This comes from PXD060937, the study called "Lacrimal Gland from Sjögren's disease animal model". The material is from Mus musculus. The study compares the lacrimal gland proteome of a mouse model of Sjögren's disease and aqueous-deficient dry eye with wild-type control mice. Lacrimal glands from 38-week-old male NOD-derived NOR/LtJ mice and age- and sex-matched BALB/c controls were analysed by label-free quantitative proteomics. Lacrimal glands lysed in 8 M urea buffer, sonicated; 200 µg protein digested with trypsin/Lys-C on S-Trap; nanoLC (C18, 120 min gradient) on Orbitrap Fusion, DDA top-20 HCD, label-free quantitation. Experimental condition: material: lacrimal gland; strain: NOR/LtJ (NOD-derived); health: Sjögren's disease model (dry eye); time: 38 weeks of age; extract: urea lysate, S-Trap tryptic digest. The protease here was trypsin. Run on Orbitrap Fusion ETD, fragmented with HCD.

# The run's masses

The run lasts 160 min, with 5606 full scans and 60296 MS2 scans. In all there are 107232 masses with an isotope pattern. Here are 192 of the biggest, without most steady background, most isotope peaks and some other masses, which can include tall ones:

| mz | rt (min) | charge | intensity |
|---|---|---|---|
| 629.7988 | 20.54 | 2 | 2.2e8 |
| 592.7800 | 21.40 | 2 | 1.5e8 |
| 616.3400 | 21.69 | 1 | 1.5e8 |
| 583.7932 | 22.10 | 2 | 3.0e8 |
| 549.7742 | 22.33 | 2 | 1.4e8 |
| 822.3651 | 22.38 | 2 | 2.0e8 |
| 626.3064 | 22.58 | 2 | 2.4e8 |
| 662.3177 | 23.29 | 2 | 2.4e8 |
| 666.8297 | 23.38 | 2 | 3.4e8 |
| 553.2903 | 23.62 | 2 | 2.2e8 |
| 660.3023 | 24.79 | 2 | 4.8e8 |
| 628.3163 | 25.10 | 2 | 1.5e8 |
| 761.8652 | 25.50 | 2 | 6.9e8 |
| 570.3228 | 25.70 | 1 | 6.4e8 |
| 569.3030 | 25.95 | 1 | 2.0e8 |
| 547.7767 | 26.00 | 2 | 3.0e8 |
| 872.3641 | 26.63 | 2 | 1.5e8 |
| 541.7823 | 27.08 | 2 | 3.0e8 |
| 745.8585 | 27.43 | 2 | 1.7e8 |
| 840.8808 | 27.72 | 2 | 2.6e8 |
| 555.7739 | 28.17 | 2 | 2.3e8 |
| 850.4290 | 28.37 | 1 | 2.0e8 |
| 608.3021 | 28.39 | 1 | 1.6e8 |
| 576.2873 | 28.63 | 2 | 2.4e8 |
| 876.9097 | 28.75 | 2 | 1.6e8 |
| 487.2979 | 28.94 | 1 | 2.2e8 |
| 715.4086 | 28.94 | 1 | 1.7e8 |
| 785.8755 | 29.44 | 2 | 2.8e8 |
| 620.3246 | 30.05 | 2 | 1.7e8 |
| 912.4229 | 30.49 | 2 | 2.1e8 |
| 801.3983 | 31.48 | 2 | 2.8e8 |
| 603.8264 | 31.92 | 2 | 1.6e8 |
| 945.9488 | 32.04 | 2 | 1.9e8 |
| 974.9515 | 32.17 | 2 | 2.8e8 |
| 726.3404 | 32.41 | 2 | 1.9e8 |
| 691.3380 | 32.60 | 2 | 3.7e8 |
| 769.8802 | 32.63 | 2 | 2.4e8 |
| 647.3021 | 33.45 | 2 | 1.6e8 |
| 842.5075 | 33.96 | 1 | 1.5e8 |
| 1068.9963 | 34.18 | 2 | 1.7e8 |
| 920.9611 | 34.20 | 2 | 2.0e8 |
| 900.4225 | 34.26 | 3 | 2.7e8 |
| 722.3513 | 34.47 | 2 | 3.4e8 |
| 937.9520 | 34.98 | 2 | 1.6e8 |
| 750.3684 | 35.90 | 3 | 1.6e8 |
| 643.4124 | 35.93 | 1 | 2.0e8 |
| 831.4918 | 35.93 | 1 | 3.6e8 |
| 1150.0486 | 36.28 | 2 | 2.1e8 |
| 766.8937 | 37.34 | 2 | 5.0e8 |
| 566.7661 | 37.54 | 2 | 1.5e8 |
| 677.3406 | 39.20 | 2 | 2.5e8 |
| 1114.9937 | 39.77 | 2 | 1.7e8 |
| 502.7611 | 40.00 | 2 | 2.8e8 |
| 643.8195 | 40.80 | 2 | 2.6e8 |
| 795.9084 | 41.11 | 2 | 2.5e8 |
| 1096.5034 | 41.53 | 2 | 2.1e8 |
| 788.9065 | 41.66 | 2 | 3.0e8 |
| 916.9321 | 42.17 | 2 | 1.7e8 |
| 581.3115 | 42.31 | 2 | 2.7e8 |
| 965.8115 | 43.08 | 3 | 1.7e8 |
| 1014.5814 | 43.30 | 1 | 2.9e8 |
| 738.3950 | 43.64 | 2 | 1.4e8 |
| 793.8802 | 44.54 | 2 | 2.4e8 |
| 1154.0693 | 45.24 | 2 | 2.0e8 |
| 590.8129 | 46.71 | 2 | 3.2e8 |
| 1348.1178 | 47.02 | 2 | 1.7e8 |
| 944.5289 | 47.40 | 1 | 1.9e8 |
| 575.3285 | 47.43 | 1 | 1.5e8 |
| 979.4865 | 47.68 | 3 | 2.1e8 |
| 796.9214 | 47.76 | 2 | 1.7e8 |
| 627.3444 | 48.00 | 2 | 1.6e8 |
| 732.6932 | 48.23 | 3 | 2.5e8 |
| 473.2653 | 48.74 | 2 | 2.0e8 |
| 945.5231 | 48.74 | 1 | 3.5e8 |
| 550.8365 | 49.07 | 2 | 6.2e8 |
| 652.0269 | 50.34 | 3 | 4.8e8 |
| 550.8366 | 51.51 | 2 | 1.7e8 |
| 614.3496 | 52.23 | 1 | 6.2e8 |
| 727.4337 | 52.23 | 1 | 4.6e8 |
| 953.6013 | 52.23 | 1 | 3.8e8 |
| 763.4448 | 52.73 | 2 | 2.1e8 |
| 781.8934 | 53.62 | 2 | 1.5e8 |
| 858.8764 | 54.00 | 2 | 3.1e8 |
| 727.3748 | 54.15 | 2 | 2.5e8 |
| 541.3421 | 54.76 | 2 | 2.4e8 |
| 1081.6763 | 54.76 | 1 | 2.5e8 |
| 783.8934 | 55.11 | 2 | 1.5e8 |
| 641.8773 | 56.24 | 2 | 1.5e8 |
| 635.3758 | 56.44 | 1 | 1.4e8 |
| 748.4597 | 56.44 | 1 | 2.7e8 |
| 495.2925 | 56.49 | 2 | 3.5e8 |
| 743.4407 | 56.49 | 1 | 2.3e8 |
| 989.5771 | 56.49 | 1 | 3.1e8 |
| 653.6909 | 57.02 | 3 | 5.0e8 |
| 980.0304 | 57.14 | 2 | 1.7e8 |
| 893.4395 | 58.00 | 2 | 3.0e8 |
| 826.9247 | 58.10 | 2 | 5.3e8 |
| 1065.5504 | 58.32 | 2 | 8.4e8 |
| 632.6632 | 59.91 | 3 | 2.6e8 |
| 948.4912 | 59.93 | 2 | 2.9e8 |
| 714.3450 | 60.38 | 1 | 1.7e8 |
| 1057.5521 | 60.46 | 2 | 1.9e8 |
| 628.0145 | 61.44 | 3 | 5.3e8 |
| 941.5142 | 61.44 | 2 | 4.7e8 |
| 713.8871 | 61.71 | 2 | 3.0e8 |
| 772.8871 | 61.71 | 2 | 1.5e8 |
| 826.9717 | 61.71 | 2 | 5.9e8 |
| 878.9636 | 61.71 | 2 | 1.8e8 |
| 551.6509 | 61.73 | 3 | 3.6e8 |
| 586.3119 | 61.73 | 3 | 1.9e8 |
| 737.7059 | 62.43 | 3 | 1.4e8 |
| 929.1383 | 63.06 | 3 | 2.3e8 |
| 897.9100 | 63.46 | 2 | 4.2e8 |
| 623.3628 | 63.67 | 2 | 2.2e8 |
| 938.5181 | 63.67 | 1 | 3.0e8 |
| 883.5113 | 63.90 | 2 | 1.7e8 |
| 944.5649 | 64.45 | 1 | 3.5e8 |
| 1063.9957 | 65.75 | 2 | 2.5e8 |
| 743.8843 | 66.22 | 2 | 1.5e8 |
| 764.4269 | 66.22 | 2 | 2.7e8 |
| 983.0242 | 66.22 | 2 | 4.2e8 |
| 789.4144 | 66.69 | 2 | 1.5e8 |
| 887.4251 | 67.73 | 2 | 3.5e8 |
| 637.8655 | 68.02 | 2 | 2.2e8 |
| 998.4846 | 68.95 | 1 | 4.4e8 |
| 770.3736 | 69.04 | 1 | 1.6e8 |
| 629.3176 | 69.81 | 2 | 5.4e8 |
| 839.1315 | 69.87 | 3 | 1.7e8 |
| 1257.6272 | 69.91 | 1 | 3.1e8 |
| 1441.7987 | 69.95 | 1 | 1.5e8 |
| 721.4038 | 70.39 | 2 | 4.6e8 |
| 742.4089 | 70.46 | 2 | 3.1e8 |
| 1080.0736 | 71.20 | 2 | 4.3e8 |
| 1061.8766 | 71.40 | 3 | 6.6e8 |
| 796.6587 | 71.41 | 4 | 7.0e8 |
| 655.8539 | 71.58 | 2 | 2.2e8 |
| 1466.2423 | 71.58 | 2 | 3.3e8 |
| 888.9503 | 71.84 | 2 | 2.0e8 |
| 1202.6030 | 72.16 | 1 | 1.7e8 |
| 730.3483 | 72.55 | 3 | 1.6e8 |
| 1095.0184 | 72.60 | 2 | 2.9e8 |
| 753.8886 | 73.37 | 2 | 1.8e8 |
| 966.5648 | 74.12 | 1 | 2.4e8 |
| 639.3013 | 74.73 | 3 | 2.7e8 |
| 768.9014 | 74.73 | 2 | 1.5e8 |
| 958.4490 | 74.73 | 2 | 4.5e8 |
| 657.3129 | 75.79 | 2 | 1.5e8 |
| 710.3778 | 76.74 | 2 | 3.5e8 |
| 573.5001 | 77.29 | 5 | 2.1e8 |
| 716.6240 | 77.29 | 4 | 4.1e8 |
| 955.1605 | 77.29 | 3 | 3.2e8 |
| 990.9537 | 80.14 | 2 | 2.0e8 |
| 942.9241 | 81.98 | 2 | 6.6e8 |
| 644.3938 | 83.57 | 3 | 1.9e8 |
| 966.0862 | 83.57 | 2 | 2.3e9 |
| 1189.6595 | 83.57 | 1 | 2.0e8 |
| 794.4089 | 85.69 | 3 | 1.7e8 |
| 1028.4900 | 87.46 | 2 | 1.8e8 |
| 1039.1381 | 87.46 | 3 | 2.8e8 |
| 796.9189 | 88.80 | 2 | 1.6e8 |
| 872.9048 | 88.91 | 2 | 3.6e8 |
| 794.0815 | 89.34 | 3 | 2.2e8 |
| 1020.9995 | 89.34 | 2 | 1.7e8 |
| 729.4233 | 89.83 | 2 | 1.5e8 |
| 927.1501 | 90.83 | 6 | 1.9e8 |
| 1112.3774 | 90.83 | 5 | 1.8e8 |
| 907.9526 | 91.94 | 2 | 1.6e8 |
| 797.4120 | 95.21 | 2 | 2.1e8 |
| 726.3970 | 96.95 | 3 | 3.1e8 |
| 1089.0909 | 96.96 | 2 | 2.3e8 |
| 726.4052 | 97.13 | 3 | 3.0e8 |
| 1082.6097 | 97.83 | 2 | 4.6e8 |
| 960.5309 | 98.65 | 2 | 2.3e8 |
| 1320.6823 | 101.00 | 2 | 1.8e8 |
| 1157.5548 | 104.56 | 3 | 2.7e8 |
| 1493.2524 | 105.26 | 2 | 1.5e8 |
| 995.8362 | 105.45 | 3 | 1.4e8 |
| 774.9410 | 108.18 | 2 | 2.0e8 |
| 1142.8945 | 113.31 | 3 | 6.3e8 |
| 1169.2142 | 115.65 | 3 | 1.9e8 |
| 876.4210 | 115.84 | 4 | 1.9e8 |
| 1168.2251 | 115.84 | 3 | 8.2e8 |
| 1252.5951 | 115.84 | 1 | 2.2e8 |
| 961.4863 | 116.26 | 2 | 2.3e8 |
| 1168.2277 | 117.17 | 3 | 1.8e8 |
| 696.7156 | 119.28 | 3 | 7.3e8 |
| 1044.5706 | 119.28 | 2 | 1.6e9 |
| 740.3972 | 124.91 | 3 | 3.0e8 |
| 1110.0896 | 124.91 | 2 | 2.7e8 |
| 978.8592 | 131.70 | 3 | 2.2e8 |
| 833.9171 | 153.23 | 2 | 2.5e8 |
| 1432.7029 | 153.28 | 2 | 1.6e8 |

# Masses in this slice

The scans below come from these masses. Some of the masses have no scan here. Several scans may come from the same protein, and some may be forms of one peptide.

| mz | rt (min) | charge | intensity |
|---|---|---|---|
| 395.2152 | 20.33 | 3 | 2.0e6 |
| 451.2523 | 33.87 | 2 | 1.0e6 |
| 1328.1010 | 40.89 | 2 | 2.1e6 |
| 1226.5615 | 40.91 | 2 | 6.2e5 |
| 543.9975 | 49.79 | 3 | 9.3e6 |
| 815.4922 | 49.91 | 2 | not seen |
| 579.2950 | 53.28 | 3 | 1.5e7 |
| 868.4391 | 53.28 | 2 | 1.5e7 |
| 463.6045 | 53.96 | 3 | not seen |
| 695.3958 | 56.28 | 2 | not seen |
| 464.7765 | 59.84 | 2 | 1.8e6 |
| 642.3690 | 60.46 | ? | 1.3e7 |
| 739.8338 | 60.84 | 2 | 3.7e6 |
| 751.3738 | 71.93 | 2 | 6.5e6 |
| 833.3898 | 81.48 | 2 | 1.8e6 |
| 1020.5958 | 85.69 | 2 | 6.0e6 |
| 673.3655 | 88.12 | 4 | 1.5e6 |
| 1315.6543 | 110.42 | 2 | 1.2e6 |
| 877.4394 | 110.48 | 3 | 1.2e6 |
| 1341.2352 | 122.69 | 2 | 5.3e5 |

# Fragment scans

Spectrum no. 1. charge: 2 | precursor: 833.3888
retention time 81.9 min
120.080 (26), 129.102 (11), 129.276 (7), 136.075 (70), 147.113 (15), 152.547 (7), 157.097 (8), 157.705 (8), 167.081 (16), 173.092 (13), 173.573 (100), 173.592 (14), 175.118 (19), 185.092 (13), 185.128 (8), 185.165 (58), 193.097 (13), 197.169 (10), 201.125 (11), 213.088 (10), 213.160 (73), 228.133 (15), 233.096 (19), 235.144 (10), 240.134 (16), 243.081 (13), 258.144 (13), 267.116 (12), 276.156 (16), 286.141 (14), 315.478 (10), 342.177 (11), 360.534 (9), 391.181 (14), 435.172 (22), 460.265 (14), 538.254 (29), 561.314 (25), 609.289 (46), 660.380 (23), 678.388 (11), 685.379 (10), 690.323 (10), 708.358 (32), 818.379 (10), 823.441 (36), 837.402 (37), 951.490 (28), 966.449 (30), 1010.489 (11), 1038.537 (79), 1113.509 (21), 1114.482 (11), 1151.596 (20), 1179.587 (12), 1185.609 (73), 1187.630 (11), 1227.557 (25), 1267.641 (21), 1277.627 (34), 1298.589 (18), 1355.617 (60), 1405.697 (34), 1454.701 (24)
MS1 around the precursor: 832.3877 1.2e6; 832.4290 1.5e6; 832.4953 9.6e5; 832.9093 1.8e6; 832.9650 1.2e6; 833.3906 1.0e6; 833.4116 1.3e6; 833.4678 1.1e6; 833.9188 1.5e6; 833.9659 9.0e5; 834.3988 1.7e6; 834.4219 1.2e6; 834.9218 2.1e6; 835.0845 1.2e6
Peak labels: 175.118 -> y1 | 460.265 -> y3 | 561.314 -> y4 | 660.380 -> y5 | 823.441 -> y6 | 951.490 -> y7 | 1038.537 -> y8 | 1185.609 -> y9 | 1405.697 -> y11 | 243.081 -> b2-H2O | 233.096 -> a2 | 120.080 -> Imm-F | 136.075 -> Imm-Y
Best candidate: EMGYFSQYVTWVR
Assignment confidence: near certain, 99%
Apparently also in the isolation window: VLVGANFEEVAFDEK (2+, m/z 833.92): 147.113 -> y1 | 213.160 -> b2 | 276.156 -> y2 | 391.181 -> y3 | 609.289 -> y5 | 708.358 -> y6 | 837.402 -> y7 | 1113.509 -> y9 | 1227.557 -> y10 | 1298.589 -> y11

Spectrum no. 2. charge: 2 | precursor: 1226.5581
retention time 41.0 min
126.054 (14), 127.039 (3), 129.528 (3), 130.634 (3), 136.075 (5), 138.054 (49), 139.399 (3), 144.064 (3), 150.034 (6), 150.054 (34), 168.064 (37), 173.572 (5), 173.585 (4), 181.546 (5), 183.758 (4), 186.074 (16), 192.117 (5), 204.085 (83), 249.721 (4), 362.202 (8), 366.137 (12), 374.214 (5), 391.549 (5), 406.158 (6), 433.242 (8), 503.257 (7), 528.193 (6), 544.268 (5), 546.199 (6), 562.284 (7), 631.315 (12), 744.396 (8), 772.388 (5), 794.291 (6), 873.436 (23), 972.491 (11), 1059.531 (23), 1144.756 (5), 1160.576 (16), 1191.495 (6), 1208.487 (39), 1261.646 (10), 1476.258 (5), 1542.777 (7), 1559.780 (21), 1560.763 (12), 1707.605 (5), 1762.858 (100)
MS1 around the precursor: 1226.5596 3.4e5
Peak labels: 374.214 -> y3 | 503.257 -> y4 | 631.315 -> y5 | 744.396 -> y6 | 873.436 -> y7 | 1059.531 -> y9 | 1160.576 -> y10 | 1261.646 -> y11 | 138.054 -> oxonium HexNAc fragment | 144.064 -> oxonium HexNAc fragment | 168.064 -> oxonium HexNAc-2H2O | 186.074 -> oxonium HexNAc-H2O | 204.085 -> oxonium HexNAc | 366.137 -> oxonium HexHexNAc | 528.193 -> oxonium Hex2HexNAc | 1559.780 -> Y0 | 1762.858 -> Y1
Best candidate: ALN[+892.3172]TTSVELQEAQR
Assignment confidence: very likely, 90%

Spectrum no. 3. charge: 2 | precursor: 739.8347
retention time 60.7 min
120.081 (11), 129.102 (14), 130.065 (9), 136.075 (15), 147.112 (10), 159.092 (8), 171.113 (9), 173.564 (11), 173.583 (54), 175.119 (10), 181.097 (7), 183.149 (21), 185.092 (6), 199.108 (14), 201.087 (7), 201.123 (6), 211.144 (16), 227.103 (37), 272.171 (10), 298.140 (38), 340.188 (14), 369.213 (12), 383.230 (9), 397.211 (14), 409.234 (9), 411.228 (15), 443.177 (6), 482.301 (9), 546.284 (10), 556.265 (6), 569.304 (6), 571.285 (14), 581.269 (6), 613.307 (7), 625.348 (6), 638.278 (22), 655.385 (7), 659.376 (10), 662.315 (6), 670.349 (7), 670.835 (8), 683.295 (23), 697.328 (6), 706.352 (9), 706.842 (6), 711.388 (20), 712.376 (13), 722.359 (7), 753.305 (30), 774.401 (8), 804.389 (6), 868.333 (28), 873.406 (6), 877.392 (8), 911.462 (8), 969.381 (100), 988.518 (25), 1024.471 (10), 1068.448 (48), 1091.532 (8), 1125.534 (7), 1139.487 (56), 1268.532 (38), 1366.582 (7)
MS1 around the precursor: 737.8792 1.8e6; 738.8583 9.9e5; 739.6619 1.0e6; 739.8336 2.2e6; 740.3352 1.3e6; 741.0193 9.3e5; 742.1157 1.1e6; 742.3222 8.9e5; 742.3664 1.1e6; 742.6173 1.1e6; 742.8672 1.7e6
Peak labels: 175.119 -> y1 | 638.278 -> y6 | 753.305 -> y7 | 868.333 -> y8 | 969.381 -> y9 | 1068.448 -> y10 | 1139.487 -> y11 | 1268.532 -> y12 | 683.295 -> y13++ | 211.144 -> b2 | 340.188 -> b3 | 411.228 -> b4 | 183.149 -> a2 | 383.230 -> a4 | 171.113 -> internal-AV | 199.108 -> internal-PE-CO | 201.087 -> internal-EA | 201.123 -> internal-VT | 227.103 -> internal-PE | 298.140 -> internal-PEA | 397.211 -> internal-PEAV
Best candidate: LPEAVTDDC[+45.9877]GSLGR
Assignment confidence: near certain, 99%

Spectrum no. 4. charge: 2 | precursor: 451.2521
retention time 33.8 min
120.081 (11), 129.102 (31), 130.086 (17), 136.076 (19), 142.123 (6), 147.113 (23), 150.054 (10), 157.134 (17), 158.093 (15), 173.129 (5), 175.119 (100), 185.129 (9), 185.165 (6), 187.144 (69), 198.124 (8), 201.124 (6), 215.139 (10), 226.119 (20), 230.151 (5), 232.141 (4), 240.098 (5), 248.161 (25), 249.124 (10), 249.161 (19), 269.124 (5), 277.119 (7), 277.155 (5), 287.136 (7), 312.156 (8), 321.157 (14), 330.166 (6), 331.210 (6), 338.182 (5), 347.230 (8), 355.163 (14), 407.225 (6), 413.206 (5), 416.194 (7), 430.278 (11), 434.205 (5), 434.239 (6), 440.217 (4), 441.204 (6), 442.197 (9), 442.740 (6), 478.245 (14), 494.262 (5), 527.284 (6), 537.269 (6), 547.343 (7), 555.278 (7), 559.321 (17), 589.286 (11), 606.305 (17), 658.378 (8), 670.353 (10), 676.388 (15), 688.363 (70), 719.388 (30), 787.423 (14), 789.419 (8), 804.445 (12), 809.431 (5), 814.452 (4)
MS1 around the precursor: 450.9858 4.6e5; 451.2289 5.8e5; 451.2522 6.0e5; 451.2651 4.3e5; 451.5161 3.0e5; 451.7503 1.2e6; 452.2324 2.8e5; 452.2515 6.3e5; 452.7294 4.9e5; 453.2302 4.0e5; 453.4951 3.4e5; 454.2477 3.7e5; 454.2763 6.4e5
Peak labels: 147.113 -> y1 | 248.161 -> y2 | 347.230 -> y3 | 547.343 -> y5 | 676.388 -> y6 | 804.445 -> y7 | 226.119 -> b2 | 355.163 -> b3 | 442.197 -> b4 | 555.278 -> b5 | 129.102 -> y1-H2O | 130.086 -> y1-NH3 | 230.151 -> y2-H2O | 658.378 -> y6-H2O | 787.423 -> y7-NH3 | 537.269 -> b5-H2O | 198.124 -> a2 | 527.284 -> a5 | 442.740 -> precursor-NH3++ | 312.156 -> internal-ESL-H2O | 330.166 -> internal-ESL
Best candidate: PQESLVTK
Assignment confidence: near certain, 99%

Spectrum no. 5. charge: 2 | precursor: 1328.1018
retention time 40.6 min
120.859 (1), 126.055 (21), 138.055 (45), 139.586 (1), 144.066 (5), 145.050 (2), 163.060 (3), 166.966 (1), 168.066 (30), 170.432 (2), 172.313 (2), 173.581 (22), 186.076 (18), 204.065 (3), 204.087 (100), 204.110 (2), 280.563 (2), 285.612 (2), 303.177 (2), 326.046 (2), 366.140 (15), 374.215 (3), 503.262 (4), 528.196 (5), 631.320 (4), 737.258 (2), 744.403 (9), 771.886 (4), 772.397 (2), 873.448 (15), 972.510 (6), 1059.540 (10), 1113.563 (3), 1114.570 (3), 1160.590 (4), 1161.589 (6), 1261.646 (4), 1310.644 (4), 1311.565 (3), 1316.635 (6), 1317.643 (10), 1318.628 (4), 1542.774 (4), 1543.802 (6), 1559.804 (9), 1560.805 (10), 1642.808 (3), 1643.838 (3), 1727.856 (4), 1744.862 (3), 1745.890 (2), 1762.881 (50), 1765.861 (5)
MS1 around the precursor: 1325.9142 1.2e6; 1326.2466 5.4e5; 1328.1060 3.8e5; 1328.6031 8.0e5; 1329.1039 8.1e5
Peak labels: 303.177 -> y2 | 374.215 -> y3 | 503.262 -> y4 | 631.320 -> y5 | 744.403 -> y6 | 873.448 -> y7 | 972.510 -> y8 | 1059.540 -> y9 | 1160.590 -> y10 | 1261.646 -> y11 | 138.055 -> oxonium HexNAc fragment | 144.066 -> oxonium HexNAc fragment | 168.066 -> oxonium HexNAc-2H2O | 186.076 -> oxonium HexNAc-H2O | 204.087 -> oxonium HexNAc | 366.140 -> oxonium HexHexNAc | 528.196 -> oxonium Hex2HexNAc | 1559.804 -> Y0 | 1762.881 -> Y1 | 1161.589 -> y10 M+1 | 1560.805 -> Y0 M+1
Best candidate: ALN[+1095.3966]TTSVELQEAQR
Assignment confidence: very likely, 90%

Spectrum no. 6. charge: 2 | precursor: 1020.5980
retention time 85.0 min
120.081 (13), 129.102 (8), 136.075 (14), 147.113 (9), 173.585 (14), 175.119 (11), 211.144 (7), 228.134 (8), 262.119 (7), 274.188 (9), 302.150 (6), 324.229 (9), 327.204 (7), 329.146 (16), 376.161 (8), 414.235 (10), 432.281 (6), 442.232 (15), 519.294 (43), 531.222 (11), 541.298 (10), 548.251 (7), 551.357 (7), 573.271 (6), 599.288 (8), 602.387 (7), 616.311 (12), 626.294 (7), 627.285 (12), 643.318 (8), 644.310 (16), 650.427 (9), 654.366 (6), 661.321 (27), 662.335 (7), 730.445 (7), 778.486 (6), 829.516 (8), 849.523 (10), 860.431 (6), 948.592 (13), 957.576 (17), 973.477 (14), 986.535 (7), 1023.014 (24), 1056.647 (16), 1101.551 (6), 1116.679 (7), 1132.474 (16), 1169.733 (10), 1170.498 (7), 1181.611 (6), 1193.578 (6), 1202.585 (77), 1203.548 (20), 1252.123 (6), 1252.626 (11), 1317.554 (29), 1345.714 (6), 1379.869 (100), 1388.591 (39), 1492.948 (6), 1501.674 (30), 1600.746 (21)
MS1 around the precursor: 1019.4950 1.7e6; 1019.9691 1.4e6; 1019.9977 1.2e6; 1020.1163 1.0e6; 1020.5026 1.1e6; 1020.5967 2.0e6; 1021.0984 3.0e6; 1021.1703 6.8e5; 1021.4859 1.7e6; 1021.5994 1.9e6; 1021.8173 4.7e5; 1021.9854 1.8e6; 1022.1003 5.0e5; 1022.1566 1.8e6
Peak labels: 147.113 -> y1 | 432.281 -> y4 | 602.387 -> y6 | 730.445 -> y7 | 829.516 -> y8 | 957.576 -> y9 | 1056.647 -> y10 | 1169.733 -> y11 | 1379.869 -> y13 | 1492.948 -> y14 | 548.251 -> b5 | 661.321 -> b6 | 129.102 -> y1-H2O | 302.150 -> b3-H2O | 531.222 -> b5-NH3 | 643.318 -> b6-H2O | 644.310 -> b6-NH3 | 324.229 -> internal-LPL | 327.204 -> internal-VQV | 376.161 -> internal-FNN | 551.357 -> internal-PLLVQ | 650.427 -> internal-PLLVQV | 120.081 -> Imm-F
Best candidate: ATFNNLPLLVQVQAVSVVK
Assignment confidence: near certain, 99%

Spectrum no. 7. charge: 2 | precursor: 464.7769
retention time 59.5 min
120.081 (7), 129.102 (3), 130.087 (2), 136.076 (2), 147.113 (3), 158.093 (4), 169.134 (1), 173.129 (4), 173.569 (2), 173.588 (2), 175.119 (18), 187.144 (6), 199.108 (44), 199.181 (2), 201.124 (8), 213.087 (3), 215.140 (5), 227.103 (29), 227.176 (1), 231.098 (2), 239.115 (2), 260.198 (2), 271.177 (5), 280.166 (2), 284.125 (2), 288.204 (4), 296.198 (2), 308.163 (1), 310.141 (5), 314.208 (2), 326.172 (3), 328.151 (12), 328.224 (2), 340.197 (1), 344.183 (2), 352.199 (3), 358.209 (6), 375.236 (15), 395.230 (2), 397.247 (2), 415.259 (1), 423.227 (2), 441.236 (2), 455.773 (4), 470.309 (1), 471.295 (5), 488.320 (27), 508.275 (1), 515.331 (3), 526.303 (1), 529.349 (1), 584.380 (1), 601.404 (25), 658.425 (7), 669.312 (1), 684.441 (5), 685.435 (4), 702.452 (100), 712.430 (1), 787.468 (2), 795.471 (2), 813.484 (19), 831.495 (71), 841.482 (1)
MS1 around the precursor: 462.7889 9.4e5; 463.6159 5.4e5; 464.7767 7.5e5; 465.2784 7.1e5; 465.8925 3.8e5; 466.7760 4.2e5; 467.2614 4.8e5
Peak labels: 175.119 -> y1 | 288.204 -> y2 | 375.236 -> y3 | 488.320 -> y4 | 601.404 -> y5 | 702.452 -> y6 | 831.495 -> y7 | 227.103 -> b2 | 328.151 -> b3 | 441.236 -> b4 | 158.093 -> y1-NH3 | 271.177 -> y2-NH3 | 358.209 -> y3-NH3 | 470.309 -> y4-H2O | 471.295 -> y4-NH3 | 584.380 -> y5-NH3 | 684.441 -> y6-H2O | 813.484 -> y7-H2O | 310.141 -> b3-H2O | 423.227 -> b4-H2O | 199.108 -> a2 | 455.773 -> precursor-H2O++ | 173.129 -> internal-LS-CO | 187.144 -> internal-TL-CO | 199.181 -> internal-LL-CO | 201.124 -> internal-LS | 213.087 -> internal-ET-H2O | 215.140 -> internal-TL | 227.176 -> internal-LL | 231.098 -> internal-ET | 296.198 -> internal-LLS-H2O | 314.208 -> internal-LLS | 326.172 -> internal-ETL-H2O | 328.224 -> internal-TLL | 344.183 -> internal-ETL | 415.259 -> internal-TLLS
Best candidate: PETLLSLR
Assignment confidence: near certain, 99%

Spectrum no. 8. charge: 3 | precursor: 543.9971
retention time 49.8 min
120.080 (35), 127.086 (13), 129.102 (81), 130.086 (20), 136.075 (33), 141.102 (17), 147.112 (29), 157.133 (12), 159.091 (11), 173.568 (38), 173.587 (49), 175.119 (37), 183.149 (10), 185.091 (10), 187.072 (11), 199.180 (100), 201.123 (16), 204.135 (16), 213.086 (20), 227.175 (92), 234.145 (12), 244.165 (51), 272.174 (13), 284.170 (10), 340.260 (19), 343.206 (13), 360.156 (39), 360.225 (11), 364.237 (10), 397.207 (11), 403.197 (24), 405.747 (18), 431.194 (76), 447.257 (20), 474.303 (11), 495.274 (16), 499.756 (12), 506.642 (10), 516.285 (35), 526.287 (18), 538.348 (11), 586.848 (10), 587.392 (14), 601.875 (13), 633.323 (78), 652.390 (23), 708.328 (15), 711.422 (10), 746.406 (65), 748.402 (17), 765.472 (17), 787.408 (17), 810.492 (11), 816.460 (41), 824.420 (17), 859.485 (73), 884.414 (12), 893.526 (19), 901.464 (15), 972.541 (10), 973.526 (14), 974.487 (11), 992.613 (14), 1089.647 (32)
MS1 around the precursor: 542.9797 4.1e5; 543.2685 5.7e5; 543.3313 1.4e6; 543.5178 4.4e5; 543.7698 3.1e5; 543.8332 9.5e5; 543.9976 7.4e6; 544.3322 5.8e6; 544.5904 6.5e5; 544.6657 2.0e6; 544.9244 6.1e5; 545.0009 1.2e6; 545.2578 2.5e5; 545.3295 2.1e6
Peak labels: 175.119 -> y1 | 538.348 -> y4 | 652.390 -> y5 | 765.472 -> y6 | 893.526 -> y7 | 992.613 -> y8 | 1089.647 -> y9 | 601.875 -> y10++ | 141.102 -> b3-H2O++ | 360.225 -> b7-H2O++
Best candidate: LKGELPVQINHILR
Assignment confidence: very likely, 90%
Apparently also in the isolation window: ILIIGESGVGK (2+, m/z 543.33): 147.112 -> y1 | 204.135 -> y2 | 227.175 -> b2 | 340.260 -> b3 | 447.257 -> y5 | 633.323 -> y7 | 746.406 -> y8 | 859.485 -> y9

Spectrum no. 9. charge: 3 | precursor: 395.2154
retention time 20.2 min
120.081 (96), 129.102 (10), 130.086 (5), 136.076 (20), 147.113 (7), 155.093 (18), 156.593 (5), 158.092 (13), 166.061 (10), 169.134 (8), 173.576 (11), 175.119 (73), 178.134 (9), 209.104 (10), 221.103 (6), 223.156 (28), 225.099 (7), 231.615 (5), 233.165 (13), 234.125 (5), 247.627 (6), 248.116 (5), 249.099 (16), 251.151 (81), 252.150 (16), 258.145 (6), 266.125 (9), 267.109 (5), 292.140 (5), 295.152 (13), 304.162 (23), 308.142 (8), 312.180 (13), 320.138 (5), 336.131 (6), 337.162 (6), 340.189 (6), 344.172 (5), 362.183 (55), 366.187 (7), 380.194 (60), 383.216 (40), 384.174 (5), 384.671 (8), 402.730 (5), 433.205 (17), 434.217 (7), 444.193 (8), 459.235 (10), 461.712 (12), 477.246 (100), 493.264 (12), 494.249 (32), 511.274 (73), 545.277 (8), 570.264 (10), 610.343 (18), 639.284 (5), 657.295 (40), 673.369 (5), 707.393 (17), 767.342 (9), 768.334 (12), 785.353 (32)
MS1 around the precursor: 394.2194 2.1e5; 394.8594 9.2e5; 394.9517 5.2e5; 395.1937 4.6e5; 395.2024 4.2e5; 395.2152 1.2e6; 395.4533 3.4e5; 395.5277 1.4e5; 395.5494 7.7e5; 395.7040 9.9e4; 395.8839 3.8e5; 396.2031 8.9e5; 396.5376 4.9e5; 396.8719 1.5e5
Peak labels: 175.119 -> y1 | 312.180 -> y2 | 156.593 -> y2++ | 383.216 -> y3 | 511.274 -> y4 | 610.343 -> y5 | 707.393 -> y6 | 402.730 -> y7++ | 251.151 -> b2 | 380.194 -> b3 | 477.246 -> b4 | 673.369 -> b6 | 158.092 -> y1-NH3 | 295.152 -> y2-NH3 | 366.187 -> y3-NH3 | 493.264 -> y4-H2O | 494.249 -> y4-NH3 | 247.627 -> y4-NH3++ | 362.183 -> b3-H2O | 459.235 -> b4-H2O | 223.156 -> a2 | 209.104 -> internal-AH | 337.162 -> internal-QAH | 340.189 -> internal-LEP
Best candidate: HLEPPVQAHR
Assignment confidence: near certain, 99%

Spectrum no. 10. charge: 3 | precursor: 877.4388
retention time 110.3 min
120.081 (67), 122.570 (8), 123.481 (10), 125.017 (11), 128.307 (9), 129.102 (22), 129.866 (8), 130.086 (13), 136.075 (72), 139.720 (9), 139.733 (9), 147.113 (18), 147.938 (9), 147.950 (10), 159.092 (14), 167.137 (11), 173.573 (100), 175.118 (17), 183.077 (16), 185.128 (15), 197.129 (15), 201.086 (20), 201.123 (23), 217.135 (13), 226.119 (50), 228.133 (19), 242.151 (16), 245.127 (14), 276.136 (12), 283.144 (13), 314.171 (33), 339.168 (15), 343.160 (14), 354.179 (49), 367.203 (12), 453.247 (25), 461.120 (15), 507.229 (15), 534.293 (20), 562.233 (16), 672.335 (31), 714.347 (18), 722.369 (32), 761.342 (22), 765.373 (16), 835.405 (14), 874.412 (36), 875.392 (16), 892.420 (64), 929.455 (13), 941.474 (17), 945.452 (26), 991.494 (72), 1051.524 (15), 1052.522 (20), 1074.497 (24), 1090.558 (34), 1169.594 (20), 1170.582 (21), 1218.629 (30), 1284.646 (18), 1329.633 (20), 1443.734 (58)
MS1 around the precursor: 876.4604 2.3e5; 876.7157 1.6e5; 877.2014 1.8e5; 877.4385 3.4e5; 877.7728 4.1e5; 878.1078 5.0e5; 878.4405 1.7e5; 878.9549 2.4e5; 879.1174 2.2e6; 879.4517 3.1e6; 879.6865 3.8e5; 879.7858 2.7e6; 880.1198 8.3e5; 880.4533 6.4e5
Peak labels: 147.113 -> y1 | 672.335 -> y5 | 835.405 -> y6 | 892.420 -> y7 | 991.494 -> y8 | 1090.558 -> y9 | 1218.629 -> y10 | 1443.734 -> y12 | 722.369 -> y12++ | 201.086 -> b2 | 314.171 -> b3 | 761.342 -> b7 | 874.412 -> b8 | 945.452 -> b9 | 1074.497 -> b10 | 1284.646 -> b12 | 129.102 -> y1-H2O | 130.086 -> y1-NH3 | 875.392 -> y7-NH3 | 1329.633 -> y11-NH3 | 183.077 -> b2-H2O | 367.203 -> b4-H2O | 185.128 -> internal-AL | 226.119 -> internal-PQ | 228.133 -> internal-QV | 354.179 -> internal-PQQ | 453.247 -> internal-PQQV | 120.081 -> Imm-F | 136.075 -> Imm-Y
Best candidate: EALAQC[+45.9877]VLAEIPQQVVGYFNTYK
Assignment confidence: near certain, 99%

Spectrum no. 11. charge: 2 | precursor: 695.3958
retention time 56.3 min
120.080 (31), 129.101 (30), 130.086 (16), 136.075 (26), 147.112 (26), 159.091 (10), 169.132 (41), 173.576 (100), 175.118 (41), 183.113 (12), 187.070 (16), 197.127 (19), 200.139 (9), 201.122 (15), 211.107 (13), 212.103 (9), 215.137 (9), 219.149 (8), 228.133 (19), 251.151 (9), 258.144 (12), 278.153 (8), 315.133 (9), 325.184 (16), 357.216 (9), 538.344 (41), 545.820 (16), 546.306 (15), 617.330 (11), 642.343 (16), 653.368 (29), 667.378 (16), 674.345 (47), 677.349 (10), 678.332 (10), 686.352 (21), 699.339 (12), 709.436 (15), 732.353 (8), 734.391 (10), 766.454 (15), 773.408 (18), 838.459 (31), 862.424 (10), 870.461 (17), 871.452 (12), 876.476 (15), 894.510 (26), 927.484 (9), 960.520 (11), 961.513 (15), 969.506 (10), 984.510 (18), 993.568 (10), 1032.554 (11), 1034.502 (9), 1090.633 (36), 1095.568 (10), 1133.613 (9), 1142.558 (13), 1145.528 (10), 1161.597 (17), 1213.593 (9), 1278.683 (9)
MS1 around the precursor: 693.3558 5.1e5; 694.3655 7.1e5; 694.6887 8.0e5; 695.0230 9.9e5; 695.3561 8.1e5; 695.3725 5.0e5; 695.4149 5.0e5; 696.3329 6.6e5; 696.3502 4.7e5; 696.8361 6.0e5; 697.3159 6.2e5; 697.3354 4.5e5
Peak labels: 175.118 -> y1 | 538.344 -> y4 | 653.368 -> y5 | 766.454 -> y6 | 894.510 -> y7 | 993.568 -> y8 | 1090.633 -> y9 | 545.820 -> y9++ | 187.070 -> b2 | 325.184 -> internal-PVQ
Best candidate: GELPVQIN[+0.9840]HILR
Assignment confidence: near certain, 99%

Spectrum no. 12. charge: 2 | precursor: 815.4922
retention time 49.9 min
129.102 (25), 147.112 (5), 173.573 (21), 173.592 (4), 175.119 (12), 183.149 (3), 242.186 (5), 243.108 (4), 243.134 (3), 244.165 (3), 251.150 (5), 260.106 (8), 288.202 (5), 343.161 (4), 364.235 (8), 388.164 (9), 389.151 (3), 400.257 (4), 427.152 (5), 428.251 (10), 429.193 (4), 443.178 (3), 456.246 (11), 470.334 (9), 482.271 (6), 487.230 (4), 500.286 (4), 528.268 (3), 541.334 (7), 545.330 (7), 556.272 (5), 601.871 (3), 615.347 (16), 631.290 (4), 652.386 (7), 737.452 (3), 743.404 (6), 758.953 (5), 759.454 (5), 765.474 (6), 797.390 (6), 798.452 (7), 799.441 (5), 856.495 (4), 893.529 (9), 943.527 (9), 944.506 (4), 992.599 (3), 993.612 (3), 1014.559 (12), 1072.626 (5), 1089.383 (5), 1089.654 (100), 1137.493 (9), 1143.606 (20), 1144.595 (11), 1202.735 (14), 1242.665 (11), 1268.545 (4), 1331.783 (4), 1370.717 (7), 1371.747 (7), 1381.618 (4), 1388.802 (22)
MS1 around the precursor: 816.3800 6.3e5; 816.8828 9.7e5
The same neutral mass as scan 8, at another charge and at about the same time. Recurring here: that scan's y1, y5, y6, y7, y8, y9 and y10++.
Peak labels: 175.119 -> y1 | 288.202 -> y2 | 652.386 -> y5 | 765.474 -> y6 | 893.529 -> y7 | 992.599 -> y8 | 1089.654 -> y9 | 545.330 -> y9++ | 1202.735 -> y10 | 601.871 -> y10++ | 1331.783 -> y11 | 1388.802 -> y12 | 758.953 -> y13++ | 242.186 -> b2 | 428.251 -> b4 | 541.334 -> b5 | 737.452 -> b7 | 615.347 -> b11++ | 1072.626 -> y9-NH3 | 400.257 -> a4 | 243.134 -> internal-EL | 251.150 -> internal-HI | 364.235 -> internal-HIL | 759.454 -> y13++ M+1
Best candidate: LKGELPVQINHILR
Assignment confidence: near certain, 99%

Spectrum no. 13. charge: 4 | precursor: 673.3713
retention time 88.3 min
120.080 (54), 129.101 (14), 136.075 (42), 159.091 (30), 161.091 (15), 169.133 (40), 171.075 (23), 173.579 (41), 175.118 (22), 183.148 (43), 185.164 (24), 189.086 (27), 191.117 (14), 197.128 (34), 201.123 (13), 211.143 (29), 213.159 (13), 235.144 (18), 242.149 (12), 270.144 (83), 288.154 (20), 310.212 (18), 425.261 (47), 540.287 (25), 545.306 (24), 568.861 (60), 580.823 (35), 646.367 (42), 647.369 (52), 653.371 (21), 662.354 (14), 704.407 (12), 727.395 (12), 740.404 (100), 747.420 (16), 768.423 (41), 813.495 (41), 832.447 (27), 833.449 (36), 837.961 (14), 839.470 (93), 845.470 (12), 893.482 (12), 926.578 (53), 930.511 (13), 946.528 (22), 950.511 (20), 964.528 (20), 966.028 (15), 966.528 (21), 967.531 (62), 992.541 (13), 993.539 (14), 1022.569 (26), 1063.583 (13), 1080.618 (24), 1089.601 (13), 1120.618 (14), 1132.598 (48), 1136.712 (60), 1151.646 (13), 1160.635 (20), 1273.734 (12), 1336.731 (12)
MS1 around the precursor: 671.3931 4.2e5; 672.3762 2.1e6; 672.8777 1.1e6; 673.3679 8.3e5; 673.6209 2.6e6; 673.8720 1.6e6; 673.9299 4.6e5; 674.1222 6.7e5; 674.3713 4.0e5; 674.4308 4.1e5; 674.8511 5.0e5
Peak labels: 175.118 -> y1 | 425.261 -> y3 | 540.287 -> y4 | 653.371 -> y5 | 740.404 -> y6 | 839.470 -> y7 | 967.531 -> y8 | 1080.618 -> y9 | 1151.646 -> y10 | 1336.731 -> y12 | 930.511 -> y17++ | 966.028 -> y18++ | 1022.569 -> y19++ | 1120.618 -> y21++ | 747.420 -> y21+++ | 189.086 -> b2 | 288.154 -> b3 | 950.511 -> y8-NH3 | 1063.583 -> y9-NH3 | 171.075 -> b2-H2O | 270.144 -> b3-H2O | 161.091 -> a2 | 310.212 -> internal-PVL | 136.075 -> Imm-Y | 966.528 -> y18++ M+1
Best candidate: STVYPVLASVHSLGQALQVSIDHLR
Assignment confidence: near certain, 99%

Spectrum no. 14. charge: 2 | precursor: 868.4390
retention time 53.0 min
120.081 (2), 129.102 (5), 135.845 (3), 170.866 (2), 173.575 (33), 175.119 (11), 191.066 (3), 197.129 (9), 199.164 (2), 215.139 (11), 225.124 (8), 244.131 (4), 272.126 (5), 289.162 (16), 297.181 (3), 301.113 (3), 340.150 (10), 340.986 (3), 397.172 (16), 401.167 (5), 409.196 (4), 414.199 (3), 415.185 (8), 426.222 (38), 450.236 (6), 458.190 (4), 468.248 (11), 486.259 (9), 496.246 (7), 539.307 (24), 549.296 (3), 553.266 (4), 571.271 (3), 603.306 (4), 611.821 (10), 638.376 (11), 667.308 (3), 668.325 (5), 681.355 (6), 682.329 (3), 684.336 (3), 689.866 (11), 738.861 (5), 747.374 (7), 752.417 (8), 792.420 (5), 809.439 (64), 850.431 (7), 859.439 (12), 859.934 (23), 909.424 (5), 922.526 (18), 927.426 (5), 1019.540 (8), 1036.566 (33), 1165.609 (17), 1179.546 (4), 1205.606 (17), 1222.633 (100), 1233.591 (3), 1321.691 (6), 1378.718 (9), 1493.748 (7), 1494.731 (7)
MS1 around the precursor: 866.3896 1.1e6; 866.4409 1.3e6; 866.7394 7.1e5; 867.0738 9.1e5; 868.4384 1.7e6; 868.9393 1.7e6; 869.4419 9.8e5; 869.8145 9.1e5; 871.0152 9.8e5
Peak labels: 175.119 -> y1 | 289.162 -> y2 | 426.222 -> y3 | 539.307 -> y4 | 638.376 -> y5 | 752.417 -> y6 | 809.439 -> y7 | 922.526 -> y8 | 1036.566 -> y9 | 1165.609 -> y10 | 1222.633 -> y11 | 611.821 -> y11++ | 1321.691 -> y12 | 1378.718 -> y13 | 689.866 -> y13++ | 1493.748 -> y14 | 747.374 -> y14++ | 415.185 -> b4 | 571.271 -> b6 | 409.196 -> y3-NH3 | 792.420 -> y7-NH3 | 1019.540 -> y9-NH3 | 1205.606 -> y11-NH3 | 603.306 -> y11-NH3++ | 681.355 -> y13-NH3++ | 738.861 -> y14-NH3++ | 225.124 -> b2-H2O | 340.150 -> b3-H2O | 397.172 -> b4-H2O | 496.246 -> b5-H2O | 553.266 -> b6-H2O | 909.424 -> b9-H2O | 215.139 -> a2 | 859.439 -> precursor-H2O++ | 859.934 -> precursor-NH3++ | 272.126 -> internal-DGV | 301.113 -> internal-GEN | 414.199 -> internal-GENL
Best candidate: ELDGVGENLGNVIHNR
Assignment confidence: near certain, 99%

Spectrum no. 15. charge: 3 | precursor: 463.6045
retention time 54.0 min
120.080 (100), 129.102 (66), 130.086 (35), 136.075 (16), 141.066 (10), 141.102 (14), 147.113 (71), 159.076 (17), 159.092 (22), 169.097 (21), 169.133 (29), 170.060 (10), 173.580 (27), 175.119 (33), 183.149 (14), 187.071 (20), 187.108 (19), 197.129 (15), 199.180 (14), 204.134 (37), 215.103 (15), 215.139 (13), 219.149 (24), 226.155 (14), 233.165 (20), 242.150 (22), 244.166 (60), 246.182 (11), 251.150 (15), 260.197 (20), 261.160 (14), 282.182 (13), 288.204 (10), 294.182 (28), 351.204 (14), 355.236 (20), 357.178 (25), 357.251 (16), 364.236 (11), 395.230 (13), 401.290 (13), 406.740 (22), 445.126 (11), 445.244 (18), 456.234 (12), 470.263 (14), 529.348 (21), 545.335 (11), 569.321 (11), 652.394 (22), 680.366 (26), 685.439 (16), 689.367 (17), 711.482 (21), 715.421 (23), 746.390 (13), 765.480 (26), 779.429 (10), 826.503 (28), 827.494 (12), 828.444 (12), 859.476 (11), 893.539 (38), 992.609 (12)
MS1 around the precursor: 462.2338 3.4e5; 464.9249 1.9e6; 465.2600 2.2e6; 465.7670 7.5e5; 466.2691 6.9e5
Compared with scan 11, this peptide measures about 0.99 Da lighter. The peaks in common include scan 11's b2 and y1. Moved by the same mass, divided by the ion's charge: that scan's y5 to 652.394, y6 to 765.480, y7 to 893.539, y9++ to 545.335.
Peak labels: 175.119 -> y1 | 288.204 -> y2 | 401.290 -> y3 | 652.394 -> y5 | 765.480 -> y6 | 893.539 -> y7 | 992.609 -> y8 | 545.335 -> y9++ | 187.071 -> b2 | 159.076 -> a2
Best candidate: GELPVQINHILR
Assignment confidence: near certain, 99%

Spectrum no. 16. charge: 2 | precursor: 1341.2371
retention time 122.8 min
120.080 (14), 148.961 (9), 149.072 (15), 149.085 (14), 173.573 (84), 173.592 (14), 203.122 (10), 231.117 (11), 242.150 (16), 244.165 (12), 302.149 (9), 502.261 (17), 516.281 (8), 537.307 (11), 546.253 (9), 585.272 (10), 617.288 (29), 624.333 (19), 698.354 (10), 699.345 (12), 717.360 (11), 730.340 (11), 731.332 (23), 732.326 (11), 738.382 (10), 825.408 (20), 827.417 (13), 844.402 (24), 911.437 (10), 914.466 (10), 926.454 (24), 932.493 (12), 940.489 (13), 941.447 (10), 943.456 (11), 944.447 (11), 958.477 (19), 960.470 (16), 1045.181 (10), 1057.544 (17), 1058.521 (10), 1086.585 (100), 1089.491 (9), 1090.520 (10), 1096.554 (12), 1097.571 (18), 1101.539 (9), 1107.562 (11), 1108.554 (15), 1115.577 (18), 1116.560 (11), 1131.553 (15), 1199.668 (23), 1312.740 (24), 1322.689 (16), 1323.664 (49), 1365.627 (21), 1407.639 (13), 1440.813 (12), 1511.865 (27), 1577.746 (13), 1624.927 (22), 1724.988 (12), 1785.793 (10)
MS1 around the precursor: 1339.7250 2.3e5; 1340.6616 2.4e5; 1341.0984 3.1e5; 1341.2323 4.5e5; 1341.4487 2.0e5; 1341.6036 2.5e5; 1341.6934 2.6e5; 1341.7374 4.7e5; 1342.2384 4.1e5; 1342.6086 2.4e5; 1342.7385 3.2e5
Peak labels: 1086.585 -> y9 | 1199.668 -> y10 | 1312.740 -> y11 | 1440.813 -> y12 | 1511.865 -> y13 | 1624.927 -> y14 | 827.417 -> b8 | 958.477 -> b9 | 1057.544 -> b10 | 941.447 -> b9-NH3 | 585.272 -> internal-PMVEQ | 698.354 -> internal-PMVEQL
Best candidate: VLQGVNSEMVLAQLLPMVEQLLEK
Assignment confidence: very likely, 90%

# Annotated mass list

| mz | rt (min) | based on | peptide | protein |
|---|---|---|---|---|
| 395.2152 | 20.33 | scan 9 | HLEPPVQAHR | Prom2 |
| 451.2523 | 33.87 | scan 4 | PQESLVTK | Prom2 |
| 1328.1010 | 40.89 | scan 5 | ALN[+1095.3966]TTSVELQEAQR | Prom2 |
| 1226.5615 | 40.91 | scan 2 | ALN[+892.3172]TTSVELQEAQR | Prom2 |
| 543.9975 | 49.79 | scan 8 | LKGELPVQINHILR | Prom2 |
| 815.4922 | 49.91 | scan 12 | LKGELPVQINHILR | Prom2 |
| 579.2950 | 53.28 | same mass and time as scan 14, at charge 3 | ELDGVGENLGNVIHNR | Prom2 |
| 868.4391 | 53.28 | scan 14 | ELDGVGENLGNVIHNR | Prom2 |
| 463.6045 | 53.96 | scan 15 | GELPVQINHILR | Prom2 |
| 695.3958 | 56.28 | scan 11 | GELPVQIN[+0.9840]HILR | Prom2 |
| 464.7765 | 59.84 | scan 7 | PETLLSLR | Prom2 |
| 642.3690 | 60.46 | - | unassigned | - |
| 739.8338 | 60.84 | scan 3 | LPEAVTDDC[+45.9877]GSLGR | Prom2 |
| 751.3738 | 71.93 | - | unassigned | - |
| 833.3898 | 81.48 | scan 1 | EMGYFSQYVTWVR | Prom2 |
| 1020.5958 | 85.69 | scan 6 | ATFNNLPLLVQVQAVSVVK | Prom2 |
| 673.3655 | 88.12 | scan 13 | STVYPVLASVHSLGQALQVSIDHLR | Prom2 |
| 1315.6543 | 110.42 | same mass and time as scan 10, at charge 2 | EALAQC[+45.9877]VLAEIPQQVVGYFNTYK | Cpne3 |
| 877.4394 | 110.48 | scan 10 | EALAQC[+45.9877]VLAEIPQQVVGYFNTYK | Cpne3 |
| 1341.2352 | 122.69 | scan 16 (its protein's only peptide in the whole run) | VLQGVNSEMVLAQLLPMVEQLLEK | Heatr1 (rests on one peptide) |

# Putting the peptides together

- Scans 1, 2, 3, 4, 5, 6, 7, 8, 9, 11, 12, 13, 14 and 15: 11 peptides of Prominin-2 (Prom2, Q3UUY6). These scans cover residues 22-35, 191-198, 225-240, 243-291, 354-372, 676-683, 712-725 and 735-747 of its 835 residues.